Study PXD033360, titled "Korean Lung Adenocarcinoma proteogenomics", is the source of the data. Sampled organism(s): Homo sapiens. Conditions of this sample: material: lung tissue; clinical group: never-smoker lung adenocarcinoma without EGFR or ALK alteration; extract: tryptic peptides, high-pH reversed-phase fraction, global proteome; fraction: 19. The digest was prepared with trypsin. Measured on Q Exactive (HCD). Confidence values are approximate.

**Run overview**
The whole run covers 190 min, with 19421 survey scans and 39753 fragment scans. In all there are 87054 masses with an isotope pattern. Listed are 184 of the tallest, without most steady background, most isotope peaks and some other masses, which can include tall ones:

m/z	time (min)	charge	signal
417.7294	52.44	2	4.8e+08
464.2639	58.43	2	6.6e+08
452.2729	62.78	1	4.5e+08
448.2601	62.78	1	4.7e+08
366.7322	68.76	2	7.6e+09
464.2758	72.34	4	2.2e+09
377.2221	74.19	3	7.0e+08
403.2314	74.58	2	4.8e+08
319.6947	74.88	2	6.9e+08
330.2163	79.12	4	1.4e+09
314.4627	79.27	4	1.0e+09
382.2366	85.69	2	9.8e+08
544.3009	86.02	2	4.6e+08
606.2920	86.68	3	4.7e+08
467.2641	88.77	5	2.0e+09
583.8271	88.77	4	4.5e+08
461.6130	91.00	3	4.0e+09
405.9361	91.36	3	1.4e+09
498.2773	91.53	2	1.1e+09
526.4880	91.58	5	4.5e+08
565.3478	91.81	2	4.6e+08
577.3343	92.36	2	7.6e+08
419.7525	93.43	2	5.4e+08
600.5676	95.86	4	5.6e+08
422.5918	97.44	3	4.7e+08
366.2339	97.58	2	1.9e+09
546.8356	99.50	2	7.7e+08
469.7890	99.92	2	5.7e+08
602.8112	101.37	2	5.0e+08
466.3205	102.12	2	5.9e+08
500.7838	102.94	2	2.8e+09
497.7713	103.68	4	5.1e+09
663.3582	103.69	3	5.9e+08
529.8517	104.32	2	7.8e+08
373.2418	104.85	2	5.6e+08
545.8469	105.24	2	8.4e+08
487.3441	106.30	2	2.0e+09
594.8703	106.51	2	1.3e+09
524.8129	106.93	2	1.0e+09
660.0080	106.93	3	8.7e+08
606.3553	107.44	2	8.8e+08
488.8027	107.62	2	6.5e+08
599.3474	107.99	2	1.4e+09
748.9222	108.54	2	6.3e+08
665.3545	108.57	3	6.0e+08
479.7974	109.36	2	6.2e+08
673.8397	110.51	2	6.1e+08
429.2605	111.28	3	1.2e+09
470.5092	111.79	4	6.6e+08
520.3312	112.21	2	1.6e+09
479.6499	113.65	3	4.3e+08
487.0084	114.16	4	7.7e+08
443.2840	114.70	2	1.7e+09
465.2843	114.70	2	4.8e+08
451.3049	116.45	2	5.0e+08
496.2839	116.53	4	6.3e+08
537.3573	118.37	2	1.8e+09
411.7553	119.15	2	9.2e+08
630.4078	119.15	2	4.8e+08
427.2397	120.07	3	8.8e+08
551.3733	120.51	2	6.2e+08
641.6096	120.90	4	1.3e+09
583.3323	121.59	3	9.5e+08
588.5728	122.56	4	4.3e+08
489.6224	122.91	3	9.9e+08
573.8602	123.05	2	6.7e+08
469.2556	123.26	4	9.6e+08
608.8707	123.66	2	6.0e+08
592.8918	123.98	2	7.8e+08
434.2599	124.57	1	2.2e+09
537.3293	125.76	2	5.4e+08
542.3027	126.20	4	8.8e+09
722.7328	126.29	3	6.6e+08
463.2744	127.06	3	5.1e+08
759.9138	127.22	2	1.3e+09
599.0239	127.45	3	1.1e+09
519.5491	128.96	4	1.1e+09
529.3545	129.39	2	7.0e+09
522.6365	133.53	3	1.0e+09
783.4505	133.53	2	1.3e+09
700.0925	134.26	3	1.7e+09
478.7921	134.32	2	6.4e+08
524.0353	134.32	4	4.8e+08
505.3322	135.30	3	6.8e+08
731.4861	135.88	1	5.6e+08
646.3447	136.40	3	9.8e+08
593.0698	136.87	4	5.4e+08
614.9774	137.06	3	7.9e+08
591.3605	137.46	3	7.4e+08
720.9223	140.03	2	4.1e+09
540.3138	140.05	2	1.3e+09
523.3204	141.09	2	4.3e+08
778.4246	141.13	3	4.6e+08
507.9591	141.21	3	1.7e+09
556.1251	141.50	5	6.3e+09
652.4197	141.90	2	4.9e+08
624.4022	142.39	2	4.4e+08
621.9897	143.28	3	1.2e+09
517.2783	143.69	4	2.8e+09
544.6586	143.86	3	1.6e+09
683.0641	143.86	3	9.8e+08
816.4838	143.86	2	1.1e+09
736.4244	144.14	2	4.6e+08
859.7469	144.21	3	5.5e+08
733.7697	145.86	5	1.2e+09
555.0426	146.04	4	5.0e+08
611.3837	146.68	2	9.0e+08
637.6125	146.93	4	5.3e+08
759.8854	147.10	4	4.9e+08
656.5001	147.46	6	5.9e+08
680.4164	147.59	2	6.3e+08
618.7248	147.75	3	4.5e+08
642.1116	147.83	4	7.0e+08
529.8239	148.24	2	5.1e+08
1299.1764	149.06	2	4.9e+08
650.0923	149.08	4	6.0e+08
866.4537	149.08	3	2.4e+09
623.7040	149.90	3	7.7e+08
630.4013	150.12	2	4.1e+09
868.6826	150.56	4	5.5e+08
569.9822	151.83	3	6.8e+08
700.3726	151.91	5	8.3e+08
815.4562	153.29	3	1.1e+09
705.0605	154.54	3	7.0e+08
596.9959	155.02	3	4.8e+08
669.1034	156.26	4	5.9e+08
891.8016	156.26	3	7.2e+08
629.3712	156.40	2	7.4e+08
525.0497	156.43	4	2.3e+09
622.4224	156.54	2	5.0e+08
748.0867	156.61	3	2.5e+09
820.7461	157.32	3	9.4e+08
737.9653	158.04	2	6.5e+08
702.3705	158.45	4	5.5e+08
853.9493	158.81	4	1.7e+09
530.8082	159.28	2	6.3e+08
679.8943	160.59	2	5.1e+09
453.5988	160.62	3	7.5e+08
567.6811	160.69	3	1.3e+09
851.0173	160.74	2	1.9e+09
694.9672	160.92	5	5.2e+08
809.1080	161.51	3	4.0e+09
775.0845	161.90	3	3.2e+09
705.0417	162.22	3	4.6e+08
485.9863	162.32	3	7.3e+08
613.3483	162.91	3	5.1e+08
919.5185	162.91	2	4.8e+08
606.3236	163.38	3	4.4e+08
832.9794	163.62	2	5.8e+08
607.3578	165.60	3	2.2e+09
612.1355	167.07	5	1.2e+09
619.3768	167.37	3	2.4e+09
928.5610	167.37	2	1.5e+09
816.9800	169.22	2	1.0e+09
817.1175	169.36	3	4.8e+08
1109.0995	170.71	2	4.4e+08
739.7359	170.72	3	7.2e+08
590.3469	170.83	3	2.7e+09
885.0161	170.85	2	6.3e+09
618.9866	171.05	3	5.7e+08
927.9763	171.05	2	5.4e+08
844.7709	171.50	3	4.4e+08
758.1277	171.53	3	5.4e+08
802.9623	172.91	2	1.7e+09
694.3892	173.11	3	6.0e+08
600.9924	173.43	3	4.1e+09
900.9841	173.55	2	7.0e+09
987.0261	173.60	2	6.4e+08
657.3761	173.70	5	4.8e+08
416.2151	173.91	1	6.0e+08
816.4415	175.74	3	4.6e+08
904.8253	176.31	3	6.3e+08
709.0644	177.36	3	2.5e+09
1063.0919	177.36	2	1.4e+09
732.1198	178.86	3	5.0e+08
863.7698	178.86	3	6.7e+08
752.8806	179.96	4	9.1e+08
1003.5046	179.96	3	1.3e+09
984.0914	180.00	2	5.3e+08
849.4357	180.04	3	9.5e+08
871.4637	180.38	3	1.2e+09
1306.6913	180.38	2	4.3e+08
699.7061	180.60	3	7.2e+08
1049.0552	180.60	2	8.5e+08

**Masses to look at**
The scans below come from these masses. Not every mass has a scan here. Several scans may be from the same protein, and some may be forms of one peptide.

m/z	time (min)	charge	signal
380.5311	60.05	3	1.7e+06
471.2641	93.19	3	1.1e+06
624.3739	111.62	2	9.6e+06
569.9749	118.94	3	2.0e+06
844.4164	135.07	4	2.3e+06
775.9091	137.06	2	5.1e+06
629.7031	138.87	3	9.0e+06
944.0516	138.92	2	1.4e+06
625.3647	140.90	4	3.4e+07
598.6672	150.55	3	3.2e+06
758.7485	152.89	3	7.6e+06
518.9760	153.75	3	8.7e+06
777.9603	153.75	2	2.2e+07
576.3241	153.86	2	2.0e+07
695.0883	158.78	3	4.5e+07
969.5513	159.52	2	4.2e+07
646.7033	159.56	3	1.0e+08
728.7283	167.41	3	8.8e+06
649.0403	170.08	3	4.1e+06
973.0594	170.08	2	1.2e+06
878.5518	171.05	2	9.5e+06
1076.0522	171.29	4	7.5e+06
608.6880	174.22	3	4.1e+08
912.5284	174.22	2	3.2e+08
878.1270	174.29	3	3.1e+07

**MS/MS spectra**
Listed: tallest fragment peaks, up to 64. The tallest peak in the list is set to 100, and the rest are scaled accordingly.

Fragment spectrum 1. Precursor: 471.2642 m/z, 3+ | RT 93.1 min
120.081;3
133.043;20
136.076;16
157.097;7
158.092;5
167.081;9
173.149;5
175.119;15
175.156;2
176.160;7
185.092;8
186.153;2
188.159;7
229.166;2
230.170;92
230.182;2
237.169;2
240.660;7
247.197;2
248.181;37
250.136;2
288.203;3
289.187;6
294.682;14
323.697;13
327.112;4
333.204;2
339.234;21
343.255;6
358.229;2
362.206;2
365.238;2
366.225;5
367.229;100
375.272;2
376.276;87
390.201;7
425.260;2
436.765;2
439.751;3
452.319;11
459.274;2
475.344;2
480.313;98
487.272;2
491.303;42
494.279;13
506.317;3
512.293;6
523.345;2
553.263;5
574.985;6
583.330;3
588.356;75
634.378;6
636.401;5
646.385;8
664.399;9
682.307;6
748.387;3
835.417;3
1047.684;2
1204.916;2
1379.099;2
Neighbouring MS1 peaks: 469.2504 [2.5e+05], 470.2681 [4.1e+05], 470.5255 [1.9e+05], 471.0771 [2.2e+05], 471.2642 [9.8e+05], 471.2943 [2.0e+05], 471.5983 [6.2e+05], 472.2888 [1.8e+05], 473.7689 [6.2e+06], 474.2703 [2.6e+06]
Peak annotations: 367.229 -> b1, 480.313 -> b2, 230.170 -> tag ion, 376.276 -> y1, 588.356 -> y3, 491.303 -> y2, 339.234 -> a1, 133.043 -> imm. C(cam), 294.682 -> y3++, 323.697 -> b4-H2O++, 452.319 -> a2, 167.081 -> int PS-H2O, 664.399 -> b4, 646.385 -> b4-H2O, 185.092 -> int PS, 240.660 -> b2++, 157.097 -> int PS-CO, 289.187 -> b3++, 636.401 -> a4, 835.417 -> y5, 748.387 -> y4
Match: [TMT6plex]-HLPSC[Carbamidomethyl]PDK[TMT6plex]
Conf.: 99%
From: Long-chain fatty acid transport protein 4 (SLC27A4, Q6P1M0)

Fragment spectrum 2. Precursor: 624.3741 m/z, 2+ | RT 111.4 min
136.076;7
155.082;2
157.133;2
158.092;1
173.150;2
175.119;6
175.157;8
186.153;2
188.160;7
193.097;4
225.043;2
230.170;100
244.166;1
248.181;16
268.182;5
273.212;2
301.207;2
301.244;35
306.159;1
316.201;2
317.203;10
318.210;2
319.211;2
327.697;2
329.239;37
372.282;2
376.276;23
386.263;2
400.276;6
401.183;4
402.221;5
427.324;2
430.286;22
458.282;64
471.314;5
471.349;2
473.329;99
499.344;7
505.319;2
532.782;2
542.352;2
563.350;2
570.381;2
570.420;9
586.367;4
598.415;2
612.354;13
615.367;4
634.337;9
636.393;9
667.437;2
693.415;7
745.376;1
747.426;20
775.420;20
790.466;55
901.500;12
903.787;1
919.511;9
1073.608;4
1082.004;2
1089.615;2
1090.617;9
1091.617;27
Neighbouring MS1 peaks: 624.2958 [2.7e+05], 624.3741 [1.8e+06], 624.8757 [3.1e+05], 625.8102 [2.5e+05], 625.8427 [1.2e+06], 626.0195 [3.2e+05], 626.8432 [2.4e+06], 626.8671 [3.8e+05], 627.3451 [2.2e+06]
Peak annotations: 230.170 -> tag ion, 473.329 -> y2, 458.282 -> b2, 790.466 -> y5, 329.239 -> b1, 301.244 -> a1, 376.276 -> y1, 430.286 -> a2, 747.426 -> a5, 775.420 -> b5, 612.354 -> b4, 901.500 -> y6-H2O, 919.511 -> y6, 636.393 -> y3, 136.076 -> imm. Y, 693.415 -> y4, 615.367 -> precursor-H2O++, 155.082 -> int PG
Match: [TMT6plex]-VEPGYPK[TMT6plex]
Conf.: 99%
From: Matrix metalloproteinase-14 (MMP14, P50281)

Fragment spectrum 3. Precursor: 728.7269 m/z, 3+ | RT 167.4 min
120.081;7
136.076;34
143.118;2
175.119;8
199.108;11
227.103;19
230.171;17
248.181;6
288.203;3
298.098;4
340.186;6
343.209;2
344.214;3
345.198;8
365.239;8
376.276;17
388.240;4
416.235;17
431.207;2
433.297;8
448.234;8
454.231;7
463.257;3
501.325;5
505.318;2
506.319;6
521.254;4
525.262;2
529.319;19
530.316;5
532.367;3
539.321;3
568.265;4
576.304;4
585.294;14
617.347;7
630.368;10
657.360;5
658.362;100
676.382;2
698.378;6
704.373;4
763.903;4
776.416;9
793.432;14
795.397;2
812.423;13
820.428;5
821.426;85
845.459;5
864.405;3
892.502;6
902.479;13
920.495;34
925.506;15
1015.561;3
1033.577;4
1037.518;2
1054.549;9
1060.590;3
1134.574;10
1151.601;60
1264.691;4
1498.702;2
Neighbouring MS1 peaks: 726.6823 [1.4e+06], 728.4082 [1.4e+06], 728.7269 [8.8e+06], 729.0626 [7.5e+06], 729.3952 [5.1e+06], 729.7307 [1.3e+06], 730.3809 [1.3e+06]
Peak annotations: 658.362 -> b4, 821.426 -> b5, 1151.601 -> y9, 136.076 -> imm. Y, 920.495 -> b6, 227.103 -> int PE, 529.319 -> b3, 230.171 -> tag ion, 416.235 -> b2, 925.506 -> y7, 585.294 -> y4, 793.432 -> a5, 812.423 -> y6, 902.479 -> b6-H2O, 199.108 -> int PE-CO, 1134.574 -> y9-NH3, 630.368 -> a4, 1054.549 -> y8, 345.198 -> b1, 175.119 -> y1, 448.234 -> y3, 454.231 -> int PELN, 698.378 -> y5, 892.502 -> a6, 340.186 -> int IPE, 501.325 -> a3, 568.265 -> y4-NH3, 1033.577 -> b7, 576.304 -> y9++, 1264.691 -> y10, 298.098 -> int HC[Carbamidomethyl], 388.240 -> a2, 704.373 -> int PELNIH, 288.203 -> y2, 1015.561 -> b7-H2O, 463.257 -> y7++, 795.397 -> y6-NH3, 431.207 -> y3-NH3, 1037.518 -> y8-NH3
Match: [TMT6plex]-DALEYVIPELNIHC[Carbamidomethyl]LR
Conf.: 99%
From: Signal-induced proliferation-associated 1-like protein 3 (SIPA1L3, O60292)

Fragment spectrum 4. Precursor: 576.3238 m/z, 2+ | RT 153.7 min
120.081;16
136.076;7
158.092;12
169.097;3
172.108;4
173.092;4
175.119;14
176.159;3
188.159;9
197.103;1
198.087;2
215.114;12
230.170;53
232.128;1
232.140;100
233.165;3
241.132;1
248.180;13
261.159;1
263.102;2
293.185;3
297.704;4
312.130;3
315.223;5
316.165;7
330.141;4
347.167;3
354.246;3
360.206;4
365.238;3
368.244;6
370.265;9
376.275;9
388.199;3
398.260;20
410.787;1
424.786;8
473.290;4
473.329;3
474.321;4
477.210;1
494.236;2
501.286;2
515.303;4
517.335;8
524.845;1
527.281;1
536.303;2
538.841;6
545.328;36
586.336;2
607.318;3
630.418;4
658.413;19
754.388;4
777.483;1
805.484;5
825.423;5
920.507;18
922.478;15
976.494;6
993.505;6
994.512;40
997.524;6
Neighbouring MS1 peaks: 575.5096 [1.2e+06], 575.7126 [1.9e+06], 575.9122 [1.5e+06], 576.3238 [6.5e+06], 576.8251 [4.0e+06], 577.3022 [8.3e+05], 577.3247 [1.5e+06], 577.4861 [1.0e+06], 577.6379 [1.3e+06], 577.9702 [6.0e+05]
Peak annotations: 232.140 -> y2, 230.170 -> tag ion, 545.328 -> b3, 398.260 -> b2, 658.413 -> b4, 920.507 -> b6, 120.081 -> imm. F, 175.119 -> y1, 158.092 -> y1-NH3, 215.114 -> y2-NH3, 370.265 -> a2, 517.335 -> a3, 825.423 -> y7, 805.484 -> b5, 754.388 -> y6, 630.418 -> a4, 330.141 -> y3-NH3, 233.165 -> int FI-CO, 347.167 -> y3, 607.318 -> y5, 263.102 -> int FD, 494.236 -> y4, 477.210 -> y4-NH3, 261.159 -> int FI, 777.483 -> a5
Match: [TMT6plex]-PAFIFDGR
Conf.: 99%
From: UDP-glucose 6-dehydrogenase (UGDH, O60701)

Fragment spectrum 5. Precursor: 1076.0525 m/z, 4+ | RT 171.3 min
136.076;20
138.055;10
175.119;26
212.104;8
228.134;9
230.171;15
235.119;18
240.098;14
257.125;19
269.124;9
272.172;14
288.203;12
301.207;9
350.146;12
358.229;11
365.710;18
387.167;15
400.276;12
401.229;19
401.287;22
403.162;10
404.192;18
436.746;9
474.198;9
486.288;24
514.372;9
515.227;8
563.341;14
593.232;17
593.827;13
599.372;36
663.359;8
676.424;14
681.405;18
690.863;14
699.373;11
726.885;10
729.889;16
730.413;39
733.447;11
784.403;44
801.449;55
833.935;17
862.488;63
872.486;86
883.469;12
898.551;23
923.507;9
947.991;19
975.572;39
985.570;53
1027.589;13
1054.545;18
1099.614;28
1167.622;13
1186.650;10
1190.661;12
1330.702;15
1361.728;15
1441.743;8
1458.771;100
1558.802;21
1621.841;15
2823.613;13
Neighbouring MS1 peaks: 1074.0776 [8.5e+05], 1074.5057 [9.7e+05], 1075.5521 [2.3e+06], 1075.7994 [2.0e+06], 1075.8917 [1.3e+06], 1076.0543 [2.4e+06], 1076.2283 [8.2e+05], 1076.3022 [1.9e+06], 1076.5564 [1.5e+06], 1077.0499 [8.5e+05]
Peak annotations: 1458.771 -> y12, 872.486 -> b6, 801.449 -> b5, 985.570 -> b7, 730.413 -> b4, 599.372 -> b3, 1099.614 -> b8, 175.119 -> y1, 486.288 -> b2, 898.551 -> y7, 401.287 -> y3, 136.076 -> imm. Y, 257.125 -> int QQ, 404.192 -> int QFQ, 729.889 -> y12++, 230.171 -> tag ion, 1621.841 -> y13, 1361.728 -> y11, 1027.589 -> y8, 288.203 -> y2, 1190.661 -> y9, 358.229 -> b1, 1186.650 -> b9, 228.134 -> int LN, 514.372 -> y4, 269.124 -> int PGN, 1441.743 -> y12-NH3
Match: [TMT6plex]-QQIMAALNSQTAVQFQQYAAQQYPGNYEQQQILIR with an M+2 precursor
Conf.: 95%
From: Golgi resident protein GCP60 (ACBD3, Q9H3P7)

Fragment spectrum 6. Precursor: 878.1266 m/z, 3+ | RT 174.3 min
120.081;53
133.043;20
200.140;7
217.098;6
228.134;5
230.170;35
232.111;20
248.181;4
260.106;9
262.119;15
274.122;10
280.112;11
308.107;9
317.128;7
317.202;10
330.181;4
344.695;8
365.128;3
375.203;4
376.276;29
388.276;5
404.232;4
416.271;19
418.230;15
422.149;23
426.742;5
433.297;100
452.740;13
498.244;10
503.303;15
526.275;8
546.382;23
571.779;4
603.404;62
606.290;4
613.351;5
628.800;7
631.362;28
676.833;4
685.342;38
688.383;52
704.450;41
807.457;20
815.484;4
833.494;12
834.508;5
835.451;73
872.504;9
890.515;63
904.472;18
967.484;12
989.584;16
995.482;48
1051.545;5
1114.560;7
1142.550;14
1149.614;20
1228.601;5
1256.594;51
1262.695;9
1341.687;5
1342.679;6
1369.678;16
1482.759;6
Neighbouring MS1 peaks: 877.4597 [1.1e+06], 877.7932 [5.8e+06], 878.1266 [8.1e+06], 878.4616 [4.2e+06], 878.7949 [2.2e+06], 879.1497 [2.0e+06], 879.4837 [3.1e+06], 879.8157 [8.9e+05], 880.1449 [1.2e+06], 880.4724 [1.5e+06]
Peak annotations: 433.297 -> y2, 835.451 -> b6, 890.515 -> y7, 603.404 -> y4, 120.081 -> imm. F, 688.383 -> b5, 1256.594 -> b9, 995.482 -> b7, 704.450 -> y5, 230.170 -> tag ion, 376.276 -> y1, 631.362 -> b4, 422.149 -> int C[Carbamidomethyl]FN, 546.382 -> y3, 232.111 -> int C[Carbamidomethyl]V-CO, 133.043 -> imm. C(cam), 1149.614 -> y9, 807.457 -> a6, 416.271 -> b2, 1369.678 -> b10, 989.584 -> y8, 503.303 -> b3, 262.119 -> int FN, 1142.550 -> b8, 833.494 -> y6, 967.484 -> a7, 280.112 -> int FC[Carbamidomethyl]-CO, 274.122 -> int LC[Carbamidomethyl], 317.202 -> b1, 308.107 -> int FC[Carbamidomethyl], 872.504 -> y7-H2O, 1262.695 -> y10, 260.106 -> int C[Carbamidomethyl]V, 1114.560 -> a8, 317.128 -> int C[Carbamidomethyl]VG, 200.140 -> int NI-CO, 1482.759 -> b11, 1342.679 -> a10 isotope, 613.351 -> b4-H2O, 388.276 -> a2, 228.134 -> int NI, 1228.601 -> a9, 1341.687 -> a10, 815.484 -> y6-H2O, 375.203 -> int FNI, 365.128 -> int GFC[Carbamidomethyl]
Match: [TMT6plex]-SVSQGFC[Carbamidomethyl]FNILC[Carbamidomethyl]VGETGLGK[TMT6plex] with an M+1 precursor
Conf.: 99%
From: Septin-6 (SEPTIN6, Q14141)

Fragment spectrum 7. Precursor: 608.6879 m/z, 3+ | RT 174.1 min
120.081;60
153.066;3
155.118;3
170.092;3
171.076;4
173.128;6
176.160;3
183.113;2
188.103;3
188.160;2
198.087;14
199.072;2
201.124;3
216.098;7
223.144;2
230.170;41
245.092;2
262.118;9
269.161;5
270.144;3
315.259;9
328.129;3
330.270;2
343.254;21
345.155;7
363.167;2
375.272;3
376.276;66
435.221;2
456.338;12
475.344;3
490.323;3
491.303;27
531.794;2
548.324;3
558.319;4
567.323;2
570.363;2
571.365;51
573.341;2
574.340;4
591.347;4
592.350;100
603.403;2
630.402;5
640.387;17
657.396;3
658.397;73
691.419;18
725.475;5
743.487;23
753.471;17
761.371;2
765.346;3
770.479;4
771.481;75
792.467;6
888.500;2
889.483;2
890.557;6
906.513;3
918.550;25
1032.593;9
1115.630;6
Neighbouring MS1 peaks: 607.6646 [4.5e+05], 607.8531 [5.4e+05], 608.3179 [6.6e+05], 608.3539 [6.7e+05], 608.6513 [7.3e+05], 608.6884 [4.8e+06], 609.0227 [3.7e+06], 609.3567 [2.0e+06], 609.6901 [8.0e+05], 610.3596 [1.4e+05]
Peak annotations: 592.350 -> y3, 771.481 -> b5, 658.397 -> b4, 376.276 -> y1, 120.081 -> imm. F, 571.365 -> b3, 230.170 -> tag ion, 491.303 -> y2, 918.550 -> b6, 743.487 -> a5, 343.254 -> b1, 691.419 -> y4, 640.387 -> b4-H2O, 753.471 -> b5-H2O, 198.087 -> int NT-H2O, 456.338 -> b2, 1032.593 -> b7, 262.118 -> int FN, 315.259 -> a1, 345.155 -> int FNT-H2O, 216.098 -> int NT, 173.128 -> int SL-CO, 890.557 -> a6, 792.467 -> y5, 1115.630 -> b8-H2O, 630.402 -> a4, 574.340 -> y3-H2O, 201.124 -> int SL, 906.513 -> y6, 188.103 -> int NT-CO, 183.113 -> int SL-H2O, 889.483 -> y6-NH3, 888.500 -> y6-H2O, 363.167 -> int FNT
Match: [TMT6plex]-IIDSLFNTVTDK[TMT6plex]
Conf.: 99%
From: UDP-glucose 6-dehydrogenase (UGDH, O60701)

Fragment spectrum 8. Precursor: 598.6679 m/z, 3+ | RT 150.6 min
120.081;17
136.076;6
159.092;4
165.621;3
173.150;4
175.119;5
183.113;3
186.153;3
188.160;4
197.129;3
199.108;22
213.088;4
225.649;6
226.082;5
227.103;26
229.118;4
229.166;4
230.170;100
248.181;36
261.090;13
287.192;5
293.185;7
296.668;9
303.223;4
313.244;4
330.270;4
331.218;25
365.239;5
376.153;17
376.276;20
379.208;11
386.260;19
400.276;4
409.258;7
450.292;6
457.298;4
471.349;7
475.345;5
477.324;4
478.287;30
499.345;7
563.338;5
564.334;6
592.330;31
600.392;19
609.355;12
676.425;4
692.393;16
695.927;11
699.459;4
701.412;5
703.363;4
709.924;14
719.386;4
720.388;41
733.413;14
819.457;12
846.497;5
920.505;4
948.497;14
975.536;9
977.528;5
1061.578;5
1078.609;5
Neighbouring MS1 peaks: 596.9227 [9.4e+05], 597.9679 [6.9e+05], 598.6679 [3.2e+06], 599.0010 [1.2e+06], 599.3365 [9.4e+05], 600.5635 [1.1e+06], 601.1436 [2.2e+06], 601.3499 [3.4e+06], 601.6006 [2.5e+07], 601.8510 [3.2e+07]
Peak annotations: 230.170 -> tag ion, 720.388 -> b4, 592.330 -> b3, 478.287 -> b2, 331.218 -> b1, 600.392 -> int EIK[TMT6plex], 120.081 -> imm. F, 376.153 -> y3, 692.393 -> a4, 948.497 -> b6, 709.924 -> b8++, 733.413 -> y4, 261.090 -> y2-H2O, 819.457 -> b5, 975.536 -> y6, 564.334 -> a3, 450.292 -> a2, 846.497 -> y5, 701.412 -> b8-NH3++, 1061.578 -> b7, 920.505 -> a6, 303.223 -> a1, 703.363 -> b4-NH3, 699.459 -> int VEIK[TMT6plex]
Match: [TMT6plex]-TFNQVEIK[TMT6plex]PEM
Conf.: 99%
From: Small ribosomal subunit protein uS19 (RPS15, P62841)

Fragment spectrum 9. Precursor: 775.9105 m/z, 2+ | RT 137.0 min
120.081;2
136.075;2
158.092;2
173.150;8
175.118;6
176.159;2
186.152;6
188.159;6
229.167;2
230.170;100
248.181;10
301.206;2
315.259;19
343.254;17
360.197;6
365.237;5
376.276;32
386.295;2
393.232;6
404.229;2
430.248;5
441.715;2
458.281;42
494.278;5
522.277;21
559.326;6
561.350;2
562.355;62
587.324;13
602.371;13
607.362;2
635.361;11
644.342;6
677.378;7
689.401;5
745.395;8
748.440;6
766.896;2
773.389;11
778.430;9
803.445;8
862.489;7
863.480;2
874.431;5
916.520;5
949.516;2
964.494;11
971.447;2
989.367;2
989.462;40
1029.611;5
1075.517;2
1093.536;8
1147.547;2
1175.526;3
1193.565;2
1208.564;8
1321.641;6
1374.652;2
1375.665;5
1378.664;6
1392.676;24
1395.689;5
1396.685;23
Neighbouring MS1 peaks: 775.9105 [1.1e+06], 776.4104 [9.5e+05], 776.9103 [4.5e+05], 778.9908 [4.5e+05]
Peak annotations: 230.170 -> tag ion, 562.355 -> y2, 458.281 -> b2, 989.462 -> b7, 376.276 -> y1, 315.259 -> a1, 343.254 -> b1, 587.324 -> b3, 773.389 -> b5, 964.494 -> y6, 778.430 -> y4, 1093.536 -> y7, 745.395 -> a5, 1208.564 -> y8, 677.378 -> y3, 559.326 -> a3, 644.342 -> b4, 874.431 -> b6, 766.896 -> precursor-H2O++, 971.447 -> b7-H2O, 1075.517 -> y7-H2O
Match: [TMT6plex]-IDEGETDWK[TMT6plex]
Conf.: 99%
From: Inorganic pyrophosphatase (PPA1, Q15181) (or a close relative)

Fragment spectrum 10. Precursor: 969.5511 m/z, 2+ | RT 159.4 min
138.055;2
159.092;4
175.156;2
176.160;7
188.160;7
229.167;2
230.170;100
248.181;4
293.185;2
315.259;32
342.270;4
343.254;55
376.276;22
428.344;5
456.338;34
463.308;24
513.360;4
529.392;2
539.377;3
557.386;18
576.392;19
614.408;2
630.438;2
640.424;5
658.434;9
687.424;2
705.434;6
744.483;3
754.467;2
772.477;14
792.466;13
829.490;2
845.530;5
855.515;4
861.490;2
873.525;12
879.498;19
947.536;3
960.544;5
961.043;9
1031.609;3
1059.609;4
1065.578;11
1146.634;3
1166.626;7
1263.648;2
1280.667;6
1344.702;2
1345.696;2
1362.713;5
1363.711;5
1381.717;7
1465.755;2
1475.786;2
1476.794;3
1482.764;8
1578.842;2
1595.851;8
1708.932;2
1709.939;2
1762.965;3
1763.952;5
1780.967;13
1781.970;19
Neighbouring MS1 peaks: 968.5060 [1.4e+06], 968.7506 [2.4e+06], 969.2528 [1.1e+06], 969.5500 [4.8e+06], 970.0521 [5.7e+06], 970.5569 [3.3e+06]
Peak annotations: 230.170 -> tag ion, 343.254 -> b1, 456.338 -> b2, 315.259 -> a1, 463.308 -> y2, 376.276 -> y1, 576.392 -> y3, 879.498 -> y6, 557.386 -> b3, 772.477 -> b5, 792.466 -> y5, 873.525 -> b6, 1065.578 -> y7, 961.043 -> precursor-NH3++, 658.434 -> b4, 1482.764 -> y11, 1595.851 -> y12, 1166.626 -> y8, 1381.717 -> y10, 705.434 -> y4, 1280.667 -> y9, 1363.711 -> y10-H2O, 1362.713 -> b10, 960.544 -> precursor-H2O++, 845.530 -> a6, 428.344 -> a2, 640.424 -> b4-H2O, 855.515 -> b6-H2O, 159.092 -> imm. W, 1059.609 -> b7, 1031.609 -> a7, 1146.634 -> b8, 1476.794 -> b11 isotope, 539.377 -> b3-H2O, 744.483 -> a5, 861.490 -> y6-H2O, 529.392 -> a3, 754.467 -> b5-H2O, 1475.786 -> b11, 1345.696 -> b10-NH3, 687.424 -> y4-H2O, 1344.702 -> b10-H2O, 1263.648 -> y9-NH3, 630.438 -> a4
Match: [TMT6plex]-ILTTNTWSSELSK[TMT6plex]
Conf.: 99%
From: UDP-glucose 6-dehydrogenase (UGDH, O60701)

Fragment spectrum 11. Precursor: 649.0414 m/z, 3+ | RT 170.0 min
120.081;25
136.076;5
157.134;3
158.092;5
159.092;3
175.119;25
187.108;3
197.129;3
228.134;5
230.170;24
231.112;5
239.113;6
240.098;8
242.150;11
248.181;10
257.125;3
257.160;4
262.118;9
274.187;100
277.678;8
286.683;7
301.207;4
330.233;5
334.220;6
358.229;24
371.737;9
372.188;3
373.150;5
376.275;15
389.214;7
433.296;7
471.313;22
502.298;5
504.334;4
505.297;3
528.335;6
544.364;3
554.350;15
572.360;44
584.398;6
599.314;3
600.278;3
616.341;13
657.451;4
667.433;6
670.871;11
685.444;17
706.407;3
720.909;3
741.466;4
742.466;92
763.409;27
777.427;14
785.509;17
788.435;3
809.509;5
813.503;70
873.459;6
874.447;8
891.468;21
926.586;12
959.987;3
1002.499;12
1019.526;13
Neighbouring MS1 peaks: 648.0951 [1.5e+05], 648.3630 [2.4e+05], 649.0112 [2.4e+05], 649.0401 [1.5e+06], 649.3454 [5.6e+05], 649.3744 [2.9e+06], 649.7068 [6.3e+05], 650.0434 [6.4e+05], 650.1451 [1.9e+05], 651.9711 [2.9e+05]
Peak annotations: 274.187 -> y2, 742.466 -> b5, 813.503 -> b6, 572.360 -> b3, 763.409 -> y6, 120.081 -> imm. F, 175.119 -> y1, 230.170 -> tag ion, 358.229 -> b1, 471.313 -> b2, 891.468 -> y7, 785.509 -> a6, 685.444 -> b4, 554.350 -> b3-H2O, 616.341 -> y5, 1019.526 -> y8, 1002.499 -> y8-NH3, 926.586 -> b7, 242.150 -> int LQ, 262.118 -> int FN, 874.447 -> y7-NH3, 389.214 -> y3, 667.433 -> b4-H2O, 873.459 -> y7-H2O, 158.092 -> y1-NH3, 330.233 -> a1, 228.134 -> int NL, 502.298 -> y4, 257.160 -> y2-NH3, 657.451 -> a4, 544.364 -> a3, 599.314 -> y5-NH3, 372.188 -> y3-NH3, 257.125 -> int QQ
Match: [TMT6plex]-QLTLGALQQFNLDVR
Conf.: 99%
From: Exocyst complex component 6B (EXOC6B, Q9Y2D4)

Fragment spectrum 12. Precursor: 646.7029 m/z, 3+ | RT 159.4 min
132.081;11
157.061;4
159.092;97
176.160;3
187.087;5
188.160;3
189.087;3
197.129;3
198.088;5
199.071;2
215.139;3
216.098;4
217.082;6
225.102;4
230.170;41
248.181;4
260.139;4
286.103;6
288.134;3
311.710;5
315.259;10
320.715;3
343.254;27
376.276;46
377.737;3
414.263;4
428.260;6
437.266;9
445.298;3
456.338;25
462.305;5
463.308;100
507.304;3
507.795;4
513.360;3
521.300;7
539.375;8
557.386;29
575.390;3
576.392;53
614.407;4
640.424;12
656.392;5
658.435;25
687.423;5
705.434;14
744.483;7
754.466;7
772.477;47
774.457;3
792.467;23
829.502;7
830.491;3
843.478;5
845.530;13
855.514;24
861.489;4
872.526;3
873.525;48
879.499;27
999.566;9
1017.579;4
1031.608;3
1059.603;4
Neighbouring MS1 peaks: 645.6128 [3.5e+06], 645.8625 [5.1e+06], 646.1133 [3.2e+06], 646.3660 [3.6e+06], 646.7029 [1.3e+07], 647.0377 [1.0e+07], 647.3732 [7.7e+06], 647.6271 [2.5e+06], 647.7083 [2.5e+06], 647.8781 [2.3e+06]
Same neutral mass as scan 10, in a different charge state and at about the same time. Shared peaks include scan 10's b6, b7, y1, y2, y3, y4, y5 and y6.
Peak annotations: 463.308 -> y2, 159.092 -> imm. W, 576.392 -> y3, 873.525 -> b6, 772.477 -> b5, 376.276 -> y1, 230.170 -> tag ion, 557.386 -> b3, 343.254 -> b1, 879.499 -> y6, 658.435 -> b4, 456.338 -> b2, 855.514 -> b6-H2O, 792.467 -> y5, 705.434 -> y4, 845.530 -> a6, 640.424 -> b4-H2O, 315.259 -> a1, 539.375 -> b3-H2O, 744.483 -> a5, 754.466 -> b5-H2O, 217.082 -> int SE, 687.423 -> y4-H2O, 198.088 -> int TN-H2O, 216.098 -> int TN, 861.489 -> y6-H2O, 260.139 -> int TW-CO, 1059.603 -> b7, 1031.608 -> a7, 189.087 -> int SE-CO, 774.457 -> y5-H2O, 288.134 -> int TW, 215.139 -> int LT, 197.129 -> int LT-H2O, 445.298 -> y2-H2O, 199.071 -> int SE-H2O
Match: [TMT6plex]-ILTTNTWSSELSK[TMT6plex]
Conf.: 99%
From: UDP-glucose 6-dehydrogenase (UGDH, O60701)

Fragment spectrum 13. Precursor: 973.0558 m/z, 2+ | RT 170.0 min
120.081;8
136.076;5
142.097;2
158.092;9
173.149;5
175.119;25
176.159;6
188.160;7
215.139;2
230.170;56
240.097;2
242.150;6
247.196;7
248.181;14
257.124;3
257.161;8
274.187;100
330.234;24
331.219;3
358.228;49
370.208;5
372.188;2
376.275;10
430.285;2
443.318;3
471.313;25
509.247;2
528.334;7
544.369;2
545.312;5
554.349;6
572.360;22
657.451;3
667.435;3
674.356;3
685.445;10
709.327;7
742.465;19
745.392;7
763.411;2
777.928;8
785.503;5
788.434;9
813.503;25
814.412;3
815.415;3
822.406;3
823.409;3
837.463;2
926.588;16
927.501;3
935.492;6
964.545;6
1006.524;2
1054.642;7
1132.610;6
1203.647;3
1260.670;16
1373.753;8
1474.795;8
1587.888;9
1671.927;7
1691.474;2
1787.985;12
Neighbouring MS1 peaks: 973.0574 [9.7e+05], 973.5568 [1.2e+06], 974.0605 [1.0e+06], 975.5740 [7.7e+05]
The same neutral mass as scan 11, in a different charge state and at about the same time. The peaks in common include scan 11's b3, b4, b5, b6, b7, y1, y2 and y6.
Peak annotations: 274.187 -> y2, 230.170 -> tag ion, 358.228 -> b1, 471.313 -> b2, 175.119 -> y1, 813.503 -> b6, 330.234 -> a1, 572.360 -> b3, 742.465 -> b5, 1260.670 -> y11, 926.588 -> b7, 685.445 -> b4, 1587.888 -> y14, 158.092 -> y1-NH3, 1474.795 -> y13, 1373.753 -> y12, 120.081 -> imm. F, 257.161 -> y2-NH3, 1054.642 -> b8, 745.392 -> y6-H2O, 1671.927 -> b13, 1132.610 -> y9, 964.545 -> precursor-NH3++, 554.349 -> b3-H2O, 242.150 -> int LQ, 785.503 -> a6, 370.208 -> int LQQ, 667.435 -> b4-H2O, 1203.647 -> y10, 443.318 -> a2, 657.451 -> a4, 257.124 -> int QQ, 372.188 -> y3-NH3, 215.139 -> int LT, 544.369 -> a3, 763.411 -> y6
Match: [TMT6plex]-QLTLGALQQFNLDVR
Conf.: 99%
From: Exocyst complex component 6B (EXOC6B, Q9Y2D4)

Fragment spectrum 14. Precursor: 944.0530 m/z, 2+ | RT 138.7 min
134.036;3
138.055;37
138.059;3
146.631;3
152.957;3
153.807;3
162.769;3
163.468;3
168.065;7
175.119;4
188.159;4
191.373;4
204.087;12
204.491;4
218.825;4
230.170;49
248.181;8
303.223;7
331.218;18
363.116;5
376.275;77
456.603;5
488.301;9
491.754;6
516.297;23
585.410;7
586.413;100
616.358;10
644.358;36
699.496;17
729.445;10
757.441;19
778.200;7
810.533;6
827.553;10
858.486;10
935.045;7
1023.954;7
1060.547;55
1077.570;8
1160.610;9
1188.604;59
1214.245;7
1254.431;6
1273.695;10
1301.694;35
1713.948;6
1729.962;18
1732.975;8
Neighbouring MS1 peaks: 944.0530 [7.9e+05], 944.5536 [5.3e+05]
Peak annotations: 586.413 -> y3, 376.275 -> y1, 1188.604 -> b9, 1060.547 -> b8, 230.170 -> tag ion, 644.358 -> b4, 1301.694 -> b10, 516.297 -> b3, 757.441 -> b5, 331.218 -> b1, 699.496 -> y4, 616.358 -> a4, 827.553 -> y5, 858.486 -> b6, 1273.695 -> a10, 729.445 -> a5, 1160.610 -> a9, 488.301 -> a3, 935.045 -> precursor-H2O++, 303.223 -> a1, 810.533 -> y5-NH3
Match: [TMT6plex]-TGQQLTSDQLPIK[TMT6plex]
Conf.: 99%
From: Target of Nesh-SH3 (ABI3BP, Q7Z7G0)

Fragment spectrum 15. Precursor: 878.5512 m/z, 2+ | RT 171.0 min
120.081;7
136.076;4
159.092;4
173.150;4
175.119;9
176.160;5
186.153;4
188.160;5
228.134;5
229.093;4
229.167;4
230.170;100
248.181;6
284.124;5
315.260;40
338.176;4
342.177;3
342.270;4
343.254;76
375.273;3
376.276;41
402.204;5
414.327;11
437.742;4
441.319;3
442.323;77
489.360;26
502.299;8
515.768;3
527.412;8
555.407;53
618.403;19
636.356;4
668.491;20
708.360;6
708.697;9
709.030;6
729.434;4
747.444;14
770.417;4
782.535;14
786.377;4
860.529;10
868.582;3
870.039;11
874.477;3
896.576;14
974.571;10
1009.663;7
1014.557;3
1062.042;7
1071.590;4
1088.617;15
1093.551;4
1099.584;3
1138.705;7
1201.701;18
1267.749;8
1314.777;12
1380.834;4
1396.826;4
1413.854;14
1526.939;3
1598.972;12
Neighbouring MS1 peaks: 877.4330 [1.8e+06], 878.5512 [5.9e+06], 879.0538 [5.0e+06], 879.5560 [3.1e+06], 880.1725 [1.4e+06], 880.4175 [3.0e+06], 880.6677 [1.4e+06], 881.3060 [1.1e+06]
Peak annotations: 230.170 -> tag ion, 442.323 -> b2, 343.254 -> b1, 555.407 -> b3, 376.276 -> y1, 315.260 -> a1, 489.360 -> y2, 668.491 -> b4, 618.403 -> y3, 1201.701 -> y8, 1088.617 -> y7, 1413.854 -> y10, 747.444 -> y4, 782.535 -> b5, 896.576 -> b6, 1314.777 -> y9, 870.039 -> precursor-NH3++, 414.327 -> a2, 860.529 -> y5, 974.571 -> y6, 527.412 -> a3, 1267.749 -> b9, 1138.705 -> b8, 1009.663 -> b7, 228.134 -> int LN, 1071.590 -> y7-NH3, 729.434 -> y4-H2O, 229.093 -> int NN, 1380.834 -> b10, 1396.826 -> y10-NH3, 342.177 -> int LNN, 868.582 -> a6
Match: [TMT6plex]-IVILNNLEELK[TMT6plex]
Conf.: 99%
From: Pleckstrin homology-like domain family B member 2 (PHLDB2, Q86SQ0)

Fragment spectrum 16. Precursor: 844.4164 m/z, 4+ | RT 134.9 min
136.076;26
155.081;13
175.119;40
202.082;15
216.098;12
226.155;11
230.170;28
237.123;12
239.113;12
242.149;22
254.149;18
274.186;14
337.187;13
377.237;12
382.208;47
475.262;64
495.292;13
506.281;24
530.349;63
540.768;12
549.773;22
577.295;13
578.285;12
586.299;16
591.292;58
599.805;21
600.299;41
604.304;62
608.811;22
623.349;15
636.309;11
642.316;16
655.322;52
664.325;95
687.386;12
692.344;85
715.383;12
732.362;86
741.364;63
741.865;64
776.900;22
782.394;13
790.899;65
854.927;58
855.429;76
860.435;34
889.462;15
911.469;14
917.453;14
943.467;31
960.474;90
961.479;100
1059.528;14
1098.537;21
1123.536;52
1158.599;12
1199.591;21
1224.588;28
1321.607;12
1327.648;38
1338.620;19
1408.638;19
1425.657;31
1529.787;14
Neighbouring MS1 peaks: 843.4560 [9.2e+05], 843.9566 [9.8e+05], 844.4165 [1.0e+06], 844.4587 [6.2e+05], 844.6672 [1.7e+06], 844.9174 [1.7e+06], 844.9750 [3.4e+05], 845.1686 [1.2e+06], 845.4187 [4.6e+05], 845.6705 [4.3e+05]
Peak annotations: 961.479 -> b7, 664.325 -> b10++, 960.474 -> y8, 732.362 -> y6, 692.344 -> b4, 855.429 -> b14++ isotope, 790.899 -> b13++, 741.865 -> b12++ isotope, 475.262 -> y4, 741.364 -> b12++, 604.304 -> y5, 854.927 -> b14++, 591.292 -> b9-H2O++, 655.322 -> b10-H2O++, 1123.536 -> y9, 382.208 -> int QPGV, 600.299 -> b9++, 175.119 -> y1, 1327.648 -> b10, 860.435 -> b6, 1425.657 -> y12, 943.467 -> b7-H2O, 230.170 -> tag ion, 1224.588 -> y10, 136.076 -> imm. Y, 506.281 -> b2, 549.773 -> b8++, 242.149 -> int QL, 1098.537 -> b8, 1199.591 -> b9, 1338.620 -> y11, 1408.638 -> y12-NH3, 254.149 -> int PGV, 586.299 -> y5-H2O, 623.349 -> int PGVQLQ, 202.082 -> int SN, 274.186 -> y2, 911.469 -> b15++, 495.292 -> int PGVQL, 155.081 -> int PG, 540.768 -> b8-H2O++, 377.237 -> b1, 1321.607 -> y11-NH3, 216.098 -> int QS, 239.113 -> int TH, 636.309 -> int PATHTQ
Match: [TMT6plex]-FEGEPATHTQPGVQLQSNTYDLQESNVR
Conf.: 99%
From: Septin-6 (SEPTIN6, Q14141)

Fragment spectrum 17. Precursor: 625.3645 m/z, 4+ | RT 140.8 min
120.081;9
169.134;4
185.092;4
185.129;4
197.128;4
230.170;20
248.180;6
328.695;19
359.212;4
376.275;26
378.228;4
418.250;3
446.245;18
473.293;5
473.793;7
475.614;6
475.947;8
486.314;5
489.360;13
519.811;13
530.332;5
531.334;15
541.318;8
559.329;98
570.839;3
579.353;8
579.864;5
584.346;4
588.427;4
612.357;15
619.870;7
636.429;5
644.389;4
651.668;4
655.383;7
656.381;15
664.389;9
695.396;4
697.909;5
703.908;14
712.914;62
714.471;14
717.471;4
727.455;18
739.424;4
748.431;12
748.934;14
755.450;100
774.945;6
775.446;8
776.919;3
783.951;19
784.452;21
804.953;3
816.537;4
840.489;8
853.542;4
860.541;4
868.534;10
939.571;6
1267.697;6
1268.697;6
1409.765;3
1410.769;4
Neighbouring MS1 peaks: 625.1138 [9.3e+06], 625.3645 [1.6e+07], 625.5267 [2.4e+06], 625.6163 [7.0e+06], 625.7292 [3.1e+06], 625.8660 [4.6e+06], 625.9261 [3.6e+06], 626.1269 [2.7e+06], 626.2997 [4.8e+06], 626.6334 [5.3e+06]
Peak annotations: 755.450 -> b5, 559.329 -> b3, 376.275 -> y1, 230.170 -> tag ion, 446.245 -> b2, 727.455 -> a5, 656.381 -> b4, 531.334 -> a3, 714.471 -> y4, 489.360 -> y2, 868.534 -> b6, 579.353 -> y7++, 541.318 -> b3-H2O, 939.571 -> b7, 486.314 -> y6++, 359.212 -> b1, 185.129 -> int IA, 197.128 -> int PV, 853.542 -> y5-NH3, 169.134 -> int PV-CO, 185.092 -> int PS, 570.839 -> y7-NH3++, 418.250 -> a2
Match: [TMT6plex]-ESLPVIAAPSM[Oxidation]WTRPQIK[TMT6plex]
Conf.: 90%
From: Golgi resident protein GCP60 (ACBD3, Q9H3P7)

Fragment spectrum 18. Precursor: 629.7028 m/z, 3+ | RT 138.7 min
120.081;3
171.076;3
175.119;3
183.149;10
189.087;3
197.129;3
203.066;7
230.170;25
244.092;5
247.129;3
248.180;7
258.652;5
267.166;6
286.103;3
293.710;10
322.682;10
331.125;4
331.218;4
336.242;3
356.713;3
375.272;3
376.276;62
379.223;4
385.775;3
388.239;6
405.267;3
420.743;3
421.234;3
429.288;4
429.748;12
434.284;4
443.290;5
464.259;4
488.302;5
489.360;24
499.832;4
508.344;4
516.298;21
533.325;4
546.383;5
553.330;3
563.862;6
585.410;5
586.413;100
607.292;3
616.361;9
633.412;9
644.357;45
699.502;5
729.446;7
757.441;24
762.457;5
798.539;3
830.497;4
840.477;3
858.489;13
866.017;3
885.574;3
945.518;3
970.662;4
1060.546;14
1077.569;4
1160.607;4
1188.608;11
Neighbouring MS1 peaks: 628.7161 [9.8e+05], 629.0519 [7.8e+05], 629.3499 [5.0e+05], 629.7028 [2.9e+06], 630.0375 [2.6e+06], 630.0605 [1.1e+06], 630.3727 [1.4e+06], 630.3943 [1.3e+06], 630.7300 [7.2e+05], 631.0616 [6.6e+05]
Same neutral mass as scan 14, at another charge and at about the same time. Shared peaks include that scan's b4, b5, b6, b8, b9, y1, y3 and y4.
Peak annotations: 586.413 -> y3, 376.276 -> y1, 644.357 -> b4, 230.170 -> tag ion, 757.441 -> b5, 489.360 -> y2, 516.298 -> b3, 1060.546 -> b8, 858.489 -> b6, 1188.608 -> b9, 293.710 -> y3++, 616.361 -> a4, 729.446 -> a5, 203.066 -> int SD, 388.239 -> b2, 699.502 -> y4, 488.302 -> a3, 244.092 -> int DQ, 331.125 -> int SDQ, 1160.607 -> a9, 331.218 -> b1, 830.497 -> a6, 189.087 -> int TS, 171.076 -> int TS-H2O, 945.518 -> b7, 840.477 -> b6-H2O
Match: [TMT6plex]-TGQQLTSDQLPIK[TMT6plex]
Conf.: 99%
From: Target of Nesh-SH3 (ABI3BP, Q7Z7G0)

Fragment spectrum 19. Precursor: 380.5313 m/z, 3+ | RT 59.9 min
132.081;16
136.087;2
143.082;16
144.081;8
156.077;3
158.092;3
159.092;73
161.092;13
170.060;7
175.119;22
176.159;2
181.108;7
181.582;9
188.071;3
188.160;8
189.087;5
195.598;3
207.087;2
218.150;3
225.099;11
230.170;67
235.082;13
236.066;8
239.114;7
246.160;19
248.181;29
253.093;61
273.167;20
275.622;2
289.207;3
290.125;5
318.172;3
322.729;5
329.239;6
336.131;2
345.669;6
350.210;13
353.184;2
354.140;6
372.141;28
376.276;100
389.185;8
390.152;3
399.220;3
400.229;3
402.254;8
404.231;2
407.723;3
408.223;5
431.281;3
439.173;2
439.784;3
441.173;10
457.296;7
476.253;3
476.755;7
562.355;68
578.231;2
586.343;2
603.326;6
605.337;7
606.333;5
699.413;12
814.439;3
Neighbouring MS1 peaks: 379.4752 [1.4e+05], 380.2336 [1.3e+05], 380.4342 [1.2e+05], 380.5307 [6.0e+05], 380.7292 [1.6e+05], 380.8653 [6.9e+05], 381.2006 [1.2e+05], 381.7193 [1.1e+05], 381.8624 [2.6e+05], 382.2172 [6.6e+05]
Peak annotations: 376.276 -> y1, 159.092 -> imm. W, 562.355 -> y2, 230.170 -> tag ion, 253.093 -> int HD, 273.167 -> y2-NH3++, 161.092 -> a2, 350.210 -> y3++, 699.413 -> y3, 225.099 -> int HD-CO, 441.173 -> b4, 239.114 -> int TH, 354.140 -> int THD, 189.087 -> b2, 476.253 -> y5++, 390.152 -> int HDH, 407.723 -> y4++, 814.439 -> y4, 336.131 -> int THD-H2O, 439.173 -> int DHW, 578.231 -> b5
Match: STHDHWK[TMT6plex]
Conf.: 95%
From: Inorganic pyrophosphatase (PPA1, Q15181)

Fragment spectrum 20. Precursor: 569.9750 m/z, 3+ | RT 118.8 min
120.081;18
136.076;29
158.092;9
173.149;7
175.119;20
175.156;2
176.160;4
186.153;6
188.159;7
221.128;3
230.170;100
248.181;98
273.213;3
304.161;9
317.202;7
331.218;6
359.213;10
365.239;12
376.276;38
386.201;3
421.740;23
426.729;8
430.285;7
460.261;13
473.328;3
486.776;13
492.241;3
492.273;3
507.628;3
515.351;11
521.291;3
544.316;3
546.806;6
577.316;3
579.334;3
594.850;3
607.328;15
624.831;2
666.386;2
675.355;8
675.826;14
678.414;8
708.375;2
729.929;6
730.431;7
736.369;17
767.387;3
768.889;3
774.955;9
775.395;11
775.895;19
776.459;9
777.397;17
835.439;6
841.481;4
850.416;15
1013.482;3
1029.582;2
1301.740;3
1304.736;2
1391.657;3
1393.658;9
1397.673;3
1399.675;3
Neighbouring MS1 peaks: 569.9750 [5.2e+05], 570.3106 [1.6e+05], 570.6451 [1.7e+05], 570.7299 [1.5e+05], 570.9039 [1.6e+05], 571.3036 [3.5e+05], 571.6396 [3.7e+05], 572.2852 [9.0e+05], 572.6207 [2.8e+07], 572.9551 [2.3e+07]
Peak annotations: 230.170 -> tag ion, 376.276 -> y1, 136.076 -> imm. Y, 120.081 -> imm. F, 736.369 -> b4, 850.416 -> b5, 607.328 -> b3, 486.776 -> y5++, 460.261 -> b2, 515.351 -> y2-NH3, 359.213 -> b1, 675.355 -> y8++, 678.414 -> y3-NH3, 331.218 -> a1, 841.481 -> y4-NH3, 1013.482 -> b6, 579.334 -> a3, 624.831 -> y7++, 708.375 -> a4
Match: [TMT6plex]-ETFENYYRK[TMT6plex]
Conf.: 99%
From: Exocyst complex component 6B (EXOC6B, Q9Y2D4) (or a close relative)

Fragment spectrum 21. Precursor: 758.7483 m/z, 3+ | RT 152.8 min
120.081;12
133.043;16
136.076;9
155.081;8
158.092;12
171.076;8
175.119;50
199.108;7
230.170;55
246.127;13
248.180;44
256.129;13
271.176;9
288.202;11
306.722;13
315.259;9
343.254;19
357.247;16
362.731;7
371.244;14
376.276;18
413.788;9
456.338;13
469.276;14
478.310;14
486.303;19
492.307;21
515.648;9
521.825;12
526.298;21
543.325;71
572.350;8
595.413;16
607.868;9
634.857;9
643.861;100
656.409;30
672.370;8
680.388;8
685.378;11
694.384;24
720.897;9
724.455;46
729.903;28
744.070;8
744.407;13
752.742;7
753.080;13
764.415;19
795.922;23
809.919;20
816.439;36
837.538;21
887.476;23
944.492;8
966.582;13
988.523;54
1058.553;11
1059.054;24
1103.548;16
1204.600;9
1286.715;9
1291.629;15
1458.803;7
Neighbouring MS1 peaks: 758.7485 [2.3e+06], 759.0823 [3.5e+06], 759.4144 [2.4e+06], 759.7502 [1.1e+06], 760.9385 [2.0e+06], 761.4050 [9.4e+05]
Peak annotations: 643.861 -> b9++, 543.325 -> y5, 230.170 -> tag ion, 988.523 -> y9, 175.119 -> y1, 724.455 -> b4-NH3, 816.439 -> y7, 656.409 -> y6, 729.903 -> b11++, 694.384 -> b10++, 887.476 -> y8, 837.538 -> b5-NH3, 492.307 -> b6++, 526.298 -> y5-NH3, 809.919 -> b12++, 343.254 -> b1, 486.303 -> y4, 133.043 -> imm. C(cam), 1103.548 -> y10, 595.413 -> b3-NH3, 1291.629 -> y12, 371.244 -> b4++, 469.276 -> y4-NH3, 753.080 -> precursor-NH3+++, 256.129 -> int GPT, 306.722 -> b3++, 456.338 -> b2, 966.582 -> b6-NH3, 158.092 -> y1-NH3, 685.378 -> b10-H2O++, 288.202 -> y2, 1204.600 -> y11, 1286.715 -> b9, 315.259 -> a1, 271.176 -> y2-NH3, 720.897 -> b11-H2O++, 634.857 -> b9-H2O++, 155.081 -> int GP, 752.742 -> precursor-H2O+++, 362.731 -> b4-NH3++, 199.108 -> int PT, 1458.803 -> b11
Match: [TMT6plex]-ILREIESTDTAC[Carbamidomethyl]IGPTLR
Conf.: 99%
From: Exocyst complex component 6B (EXOC6B, Q9Y2D4)

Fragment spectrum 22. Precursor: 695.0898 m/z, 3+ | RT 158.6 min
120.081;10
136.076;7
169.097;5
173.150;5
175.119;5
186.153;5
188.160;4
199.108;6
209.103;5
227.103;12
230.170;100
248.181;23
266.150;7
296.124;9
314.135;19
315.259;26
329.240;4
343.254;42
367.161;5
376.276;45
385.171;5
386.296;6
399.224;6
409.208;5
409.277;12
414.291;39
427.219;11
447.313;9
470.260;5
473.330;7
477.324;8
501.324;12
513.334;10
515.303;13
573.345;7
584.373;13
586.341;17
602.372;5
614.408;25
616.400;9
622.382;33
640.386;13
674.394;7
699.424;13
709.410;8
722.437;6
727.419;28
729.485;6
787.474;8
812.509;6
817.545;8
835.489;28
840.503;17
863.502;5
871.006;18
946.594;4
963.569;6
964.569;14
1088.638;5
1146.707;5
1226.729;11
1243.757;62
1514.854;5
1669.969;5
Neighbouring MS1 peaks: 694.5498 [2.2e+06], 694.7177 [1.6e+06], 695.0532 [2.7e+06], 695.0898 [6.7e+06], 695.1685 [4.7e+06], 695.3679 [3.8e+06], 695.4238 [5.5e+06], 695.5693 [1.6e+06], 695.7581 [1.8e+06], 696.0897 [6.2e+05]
Peak annotations: 230.170 -> tag ion, 1243.757 -> y9, 376.276 -> y1, 343.254 -> b1, 414.291 -> b2, 622.382 -> y9++, 727.419 -> b5, 835.489 -> y13++, 315.259 -> a1, 314.135 -> int PES, 871.006 -> y14++, 840.503 -> b6, 699.424 -> a5, 640.386 -> b4, 227.103 -> int PE, 409.277 -> y5++, 427.219 -> int PESI, 1226.729 -> y9-NH3, 296.124 -> int PES-H2O, 616.400 -> y3-NH3, 817.545 -> y5, 709.410 -> b5-H2O, 199.108 -> int PE-CO, 812.509 -> a6, 729.485 -> y4-NH3, 722.437 -> y11++, 386.296 -> a2, 1146.707 -> y8, 169.097 -> int AP, 385.171 -> int APES, 1669.969 -> y13, 946.594 -> y6
Match: [TMT6plex]-IAPESIPSLEALTRK[TMT6plex]
Conf.: 98%
From: Surfactant protein C (SFTPC, P11686)

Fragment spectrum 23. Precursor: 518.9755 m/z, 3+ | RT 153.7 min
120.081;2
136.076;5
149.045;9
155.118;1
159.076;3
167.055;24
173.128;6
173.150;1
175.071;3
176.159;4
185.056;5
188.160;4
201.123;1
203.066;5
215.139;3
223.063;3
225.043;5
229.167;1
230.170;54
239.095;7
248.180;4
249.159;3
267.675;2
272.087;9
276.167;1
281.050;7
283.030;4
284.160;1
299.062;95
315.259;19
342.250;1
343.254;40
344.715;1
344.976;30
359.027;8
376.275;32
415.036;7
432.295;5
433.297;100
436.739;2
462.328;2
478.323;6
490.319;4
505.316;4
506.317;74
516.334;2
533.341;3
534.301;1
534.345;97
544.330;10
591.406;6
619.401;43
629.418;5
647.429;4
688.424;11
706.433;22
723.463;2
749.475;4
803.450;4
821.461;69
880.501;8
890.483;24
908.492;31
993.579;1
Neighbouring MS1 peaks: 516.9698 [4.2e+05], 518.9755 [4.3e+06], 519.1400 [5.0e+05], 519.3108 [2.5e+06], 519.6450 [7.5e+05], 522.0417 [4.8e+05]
Peak annotations: 433.297 -> y2, 534.345 -> y3, 506.317 -> b2, 821.461 -> b5, 230.170 -> tag ion, 619.401 -> b3, 343.254 -> b1, 376.275 -> y1, 908.492 -> b6, 890.483 -> b6-H2O, 706.433 -> b4, 315.259 -> a1, 688.424 -> b4-H2O, 880.501 -> a6, 591.406 -> a3, 173.128 -> int LS-CO, 478.323 -> a2, 203.066 -> int SD, 185.056 -> int SD-H2O, 629.418 -> y4-H2O, 136.076 -> imm. Y, 647.429 -> y4, 803.450 -> b5-H2O, 215.139 -> int LT, 159.076 -> int TG, 175.071 -> int SD-CO, 267.675 -> y3++, 516.334 -> y3-H2O, 201.123 -> int LS
Match: [TMT6plex]-IYLSDSLTGK[TMT6plex]
Conf.: 99%
From: Target of Nesh-SH3 (ABI3BP, Q7Z7G0)

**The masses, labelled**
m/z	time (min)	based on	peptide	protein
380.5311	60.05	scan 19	STHDHWK[TMT6plex]	PPA1
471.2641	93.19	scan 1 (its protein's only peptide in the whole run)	[TMT6plex]-HLPSC[Carbamidomethyl]PDK[TMT6plex]	SLC27A4 (rests on one peptide)
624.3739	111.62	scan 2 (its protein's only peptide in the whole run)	[TMT6plex]-VEPGYPK[TMT6plex]	MMP14 (rests on one peptide)
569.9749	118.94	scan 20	[TMT6plex]-ETFENYYRK[TMT6plex]	EXOC6B (or a close relative)
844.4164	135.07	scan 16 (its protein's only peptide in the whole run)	[TMT6plex]-FEGEPATHTQPGVQLQSNTYDLQESNVR	SEPTIN6 (rests on one peptide)
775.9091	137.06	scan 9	[TMT6plex]-IDEGETDWK[TMT6plex]	PPA1 (or a close relative)
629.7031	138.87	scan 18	[TMT6plex]-TGQQLTSDQLPIK[TMT6plex]	ABI3BP
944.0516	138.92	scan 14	[TMT6plex]-TGQQLTSDQLPIK[TMT6plex]	ABI3BP
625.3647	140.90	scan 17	[TMT6plex]-ESLPVIAAPSM[Oxidation]WTRPQIK[TMT6plex]	ACBD3
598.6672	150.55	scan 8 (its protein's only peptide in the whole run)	[TMT6plex]-TFNQVEIK[TMT6plex]PEM	RPS15 (rests on one peptide)
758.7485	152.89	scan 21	[TMT6plex]-ILREIESTDTAC[Carbamidomethyl]IGPTLR	EXOC6B
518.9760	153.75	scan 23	[TMT6plex]-IYLSDSLTGK[TMT6plex]	ABI3BP
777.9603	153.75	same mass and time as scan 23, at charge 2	[TMT6plex]-IYLSDSLTGK[TMT6plex]	ABI3BP
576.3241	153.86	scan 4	[TMT6plex]-PAFIFDGR	UGDH
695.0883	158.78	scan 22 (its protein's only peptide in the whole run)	[TMT6plex]-IAPESIPSLEALTRK[TMT6plex]	SFTPC (rests on one peptide)
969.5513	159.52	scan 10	[TMT6plex]-ILTTNTWSSELSK[TMT6plex]	UGDH
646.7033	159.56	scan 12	[TMT6plex]-ILTTNTWSSELSK[TMT6plex]	UGDH
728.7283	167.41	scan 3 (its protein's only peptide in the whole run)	[TMT6plex]-DALEYVIPELNIHC[Carbamidomethyl]LR	SIPA1L3 (rests on one peptide)
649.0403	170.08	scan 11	[TMT6plex]-QLTLGALQQFNLDVR	EXOC6B
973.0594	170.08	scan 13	[TMT6plex]-QLTLGALQQFNLDVR	EXOC6B
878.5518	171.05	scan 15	[TMT6plex]-IVILNNLEELK[TMT6plex]	PHLDB2
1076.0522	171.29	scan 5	[TMT6plex]-QQIMAALNSQTAVQFQQYAAQQYPGNYEQQQILIR with an M+2 precursor	ACBD3
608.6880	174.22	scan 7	[TMT6plex]-IIDSLFNTVTDK[TMT6plex]	UGDH
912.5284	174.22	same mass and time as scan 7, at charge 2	[TMT6plex]-IIDSLFNTVTDK[TMT6plex]	UGDH
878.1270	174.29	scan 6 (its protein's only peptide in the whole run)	[TMT6plex]-SVSQGFC[Carbamidomethyl]FNILC[Carbamidomethyl]VGETGLGK[TMT6plex] with an M+1 precursor	SEPTIN6 (rests on one peptide)

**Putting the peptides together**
- Scans 4, 7, 10 and 12: 3 peptides of UDP-glucose 6-dehydrogenase (UGDH, O60701). These scans cover residues 208-220, 318-329 and 435-442 of its 494 residues.
- Scans 5 and 17: 2 peptides of Golgi resident protein GCP60 (ACBD3, Q9H3P7). These scans cover residues 244-278 and 364-381 of its 528 residues.
- Scans 6 and 16: 2 peptides of Septin-6 (SEPTIN6, Q14141). These scans cover residues 36-55 and 67-94 of its 434 residues.
- Scans 9 and 19: 2 peptides of Inorganic pyrophosphatase (PPA1, Q15181). These scans cover residues 147-155 and 222-228 of its 289 residues. 1 of the peptides could also come from a close relative.
- Scans 11, 13, 20 and 21: 3 peptides of Exocyst complex component 6B (EXOC6B, Q9Y2D4). These scans cover residues 21-38, 309-317 and 690-704 of its 811 residues. 1 of the peptides could also come from a close relative.
- Scans 14, 18 and 23: 2 peptides of Target of Nesh-SH3 (ABI3BP, Q7Z7G0). These scans cover residues 982-991 and 1017-1029 of its 1068 residues.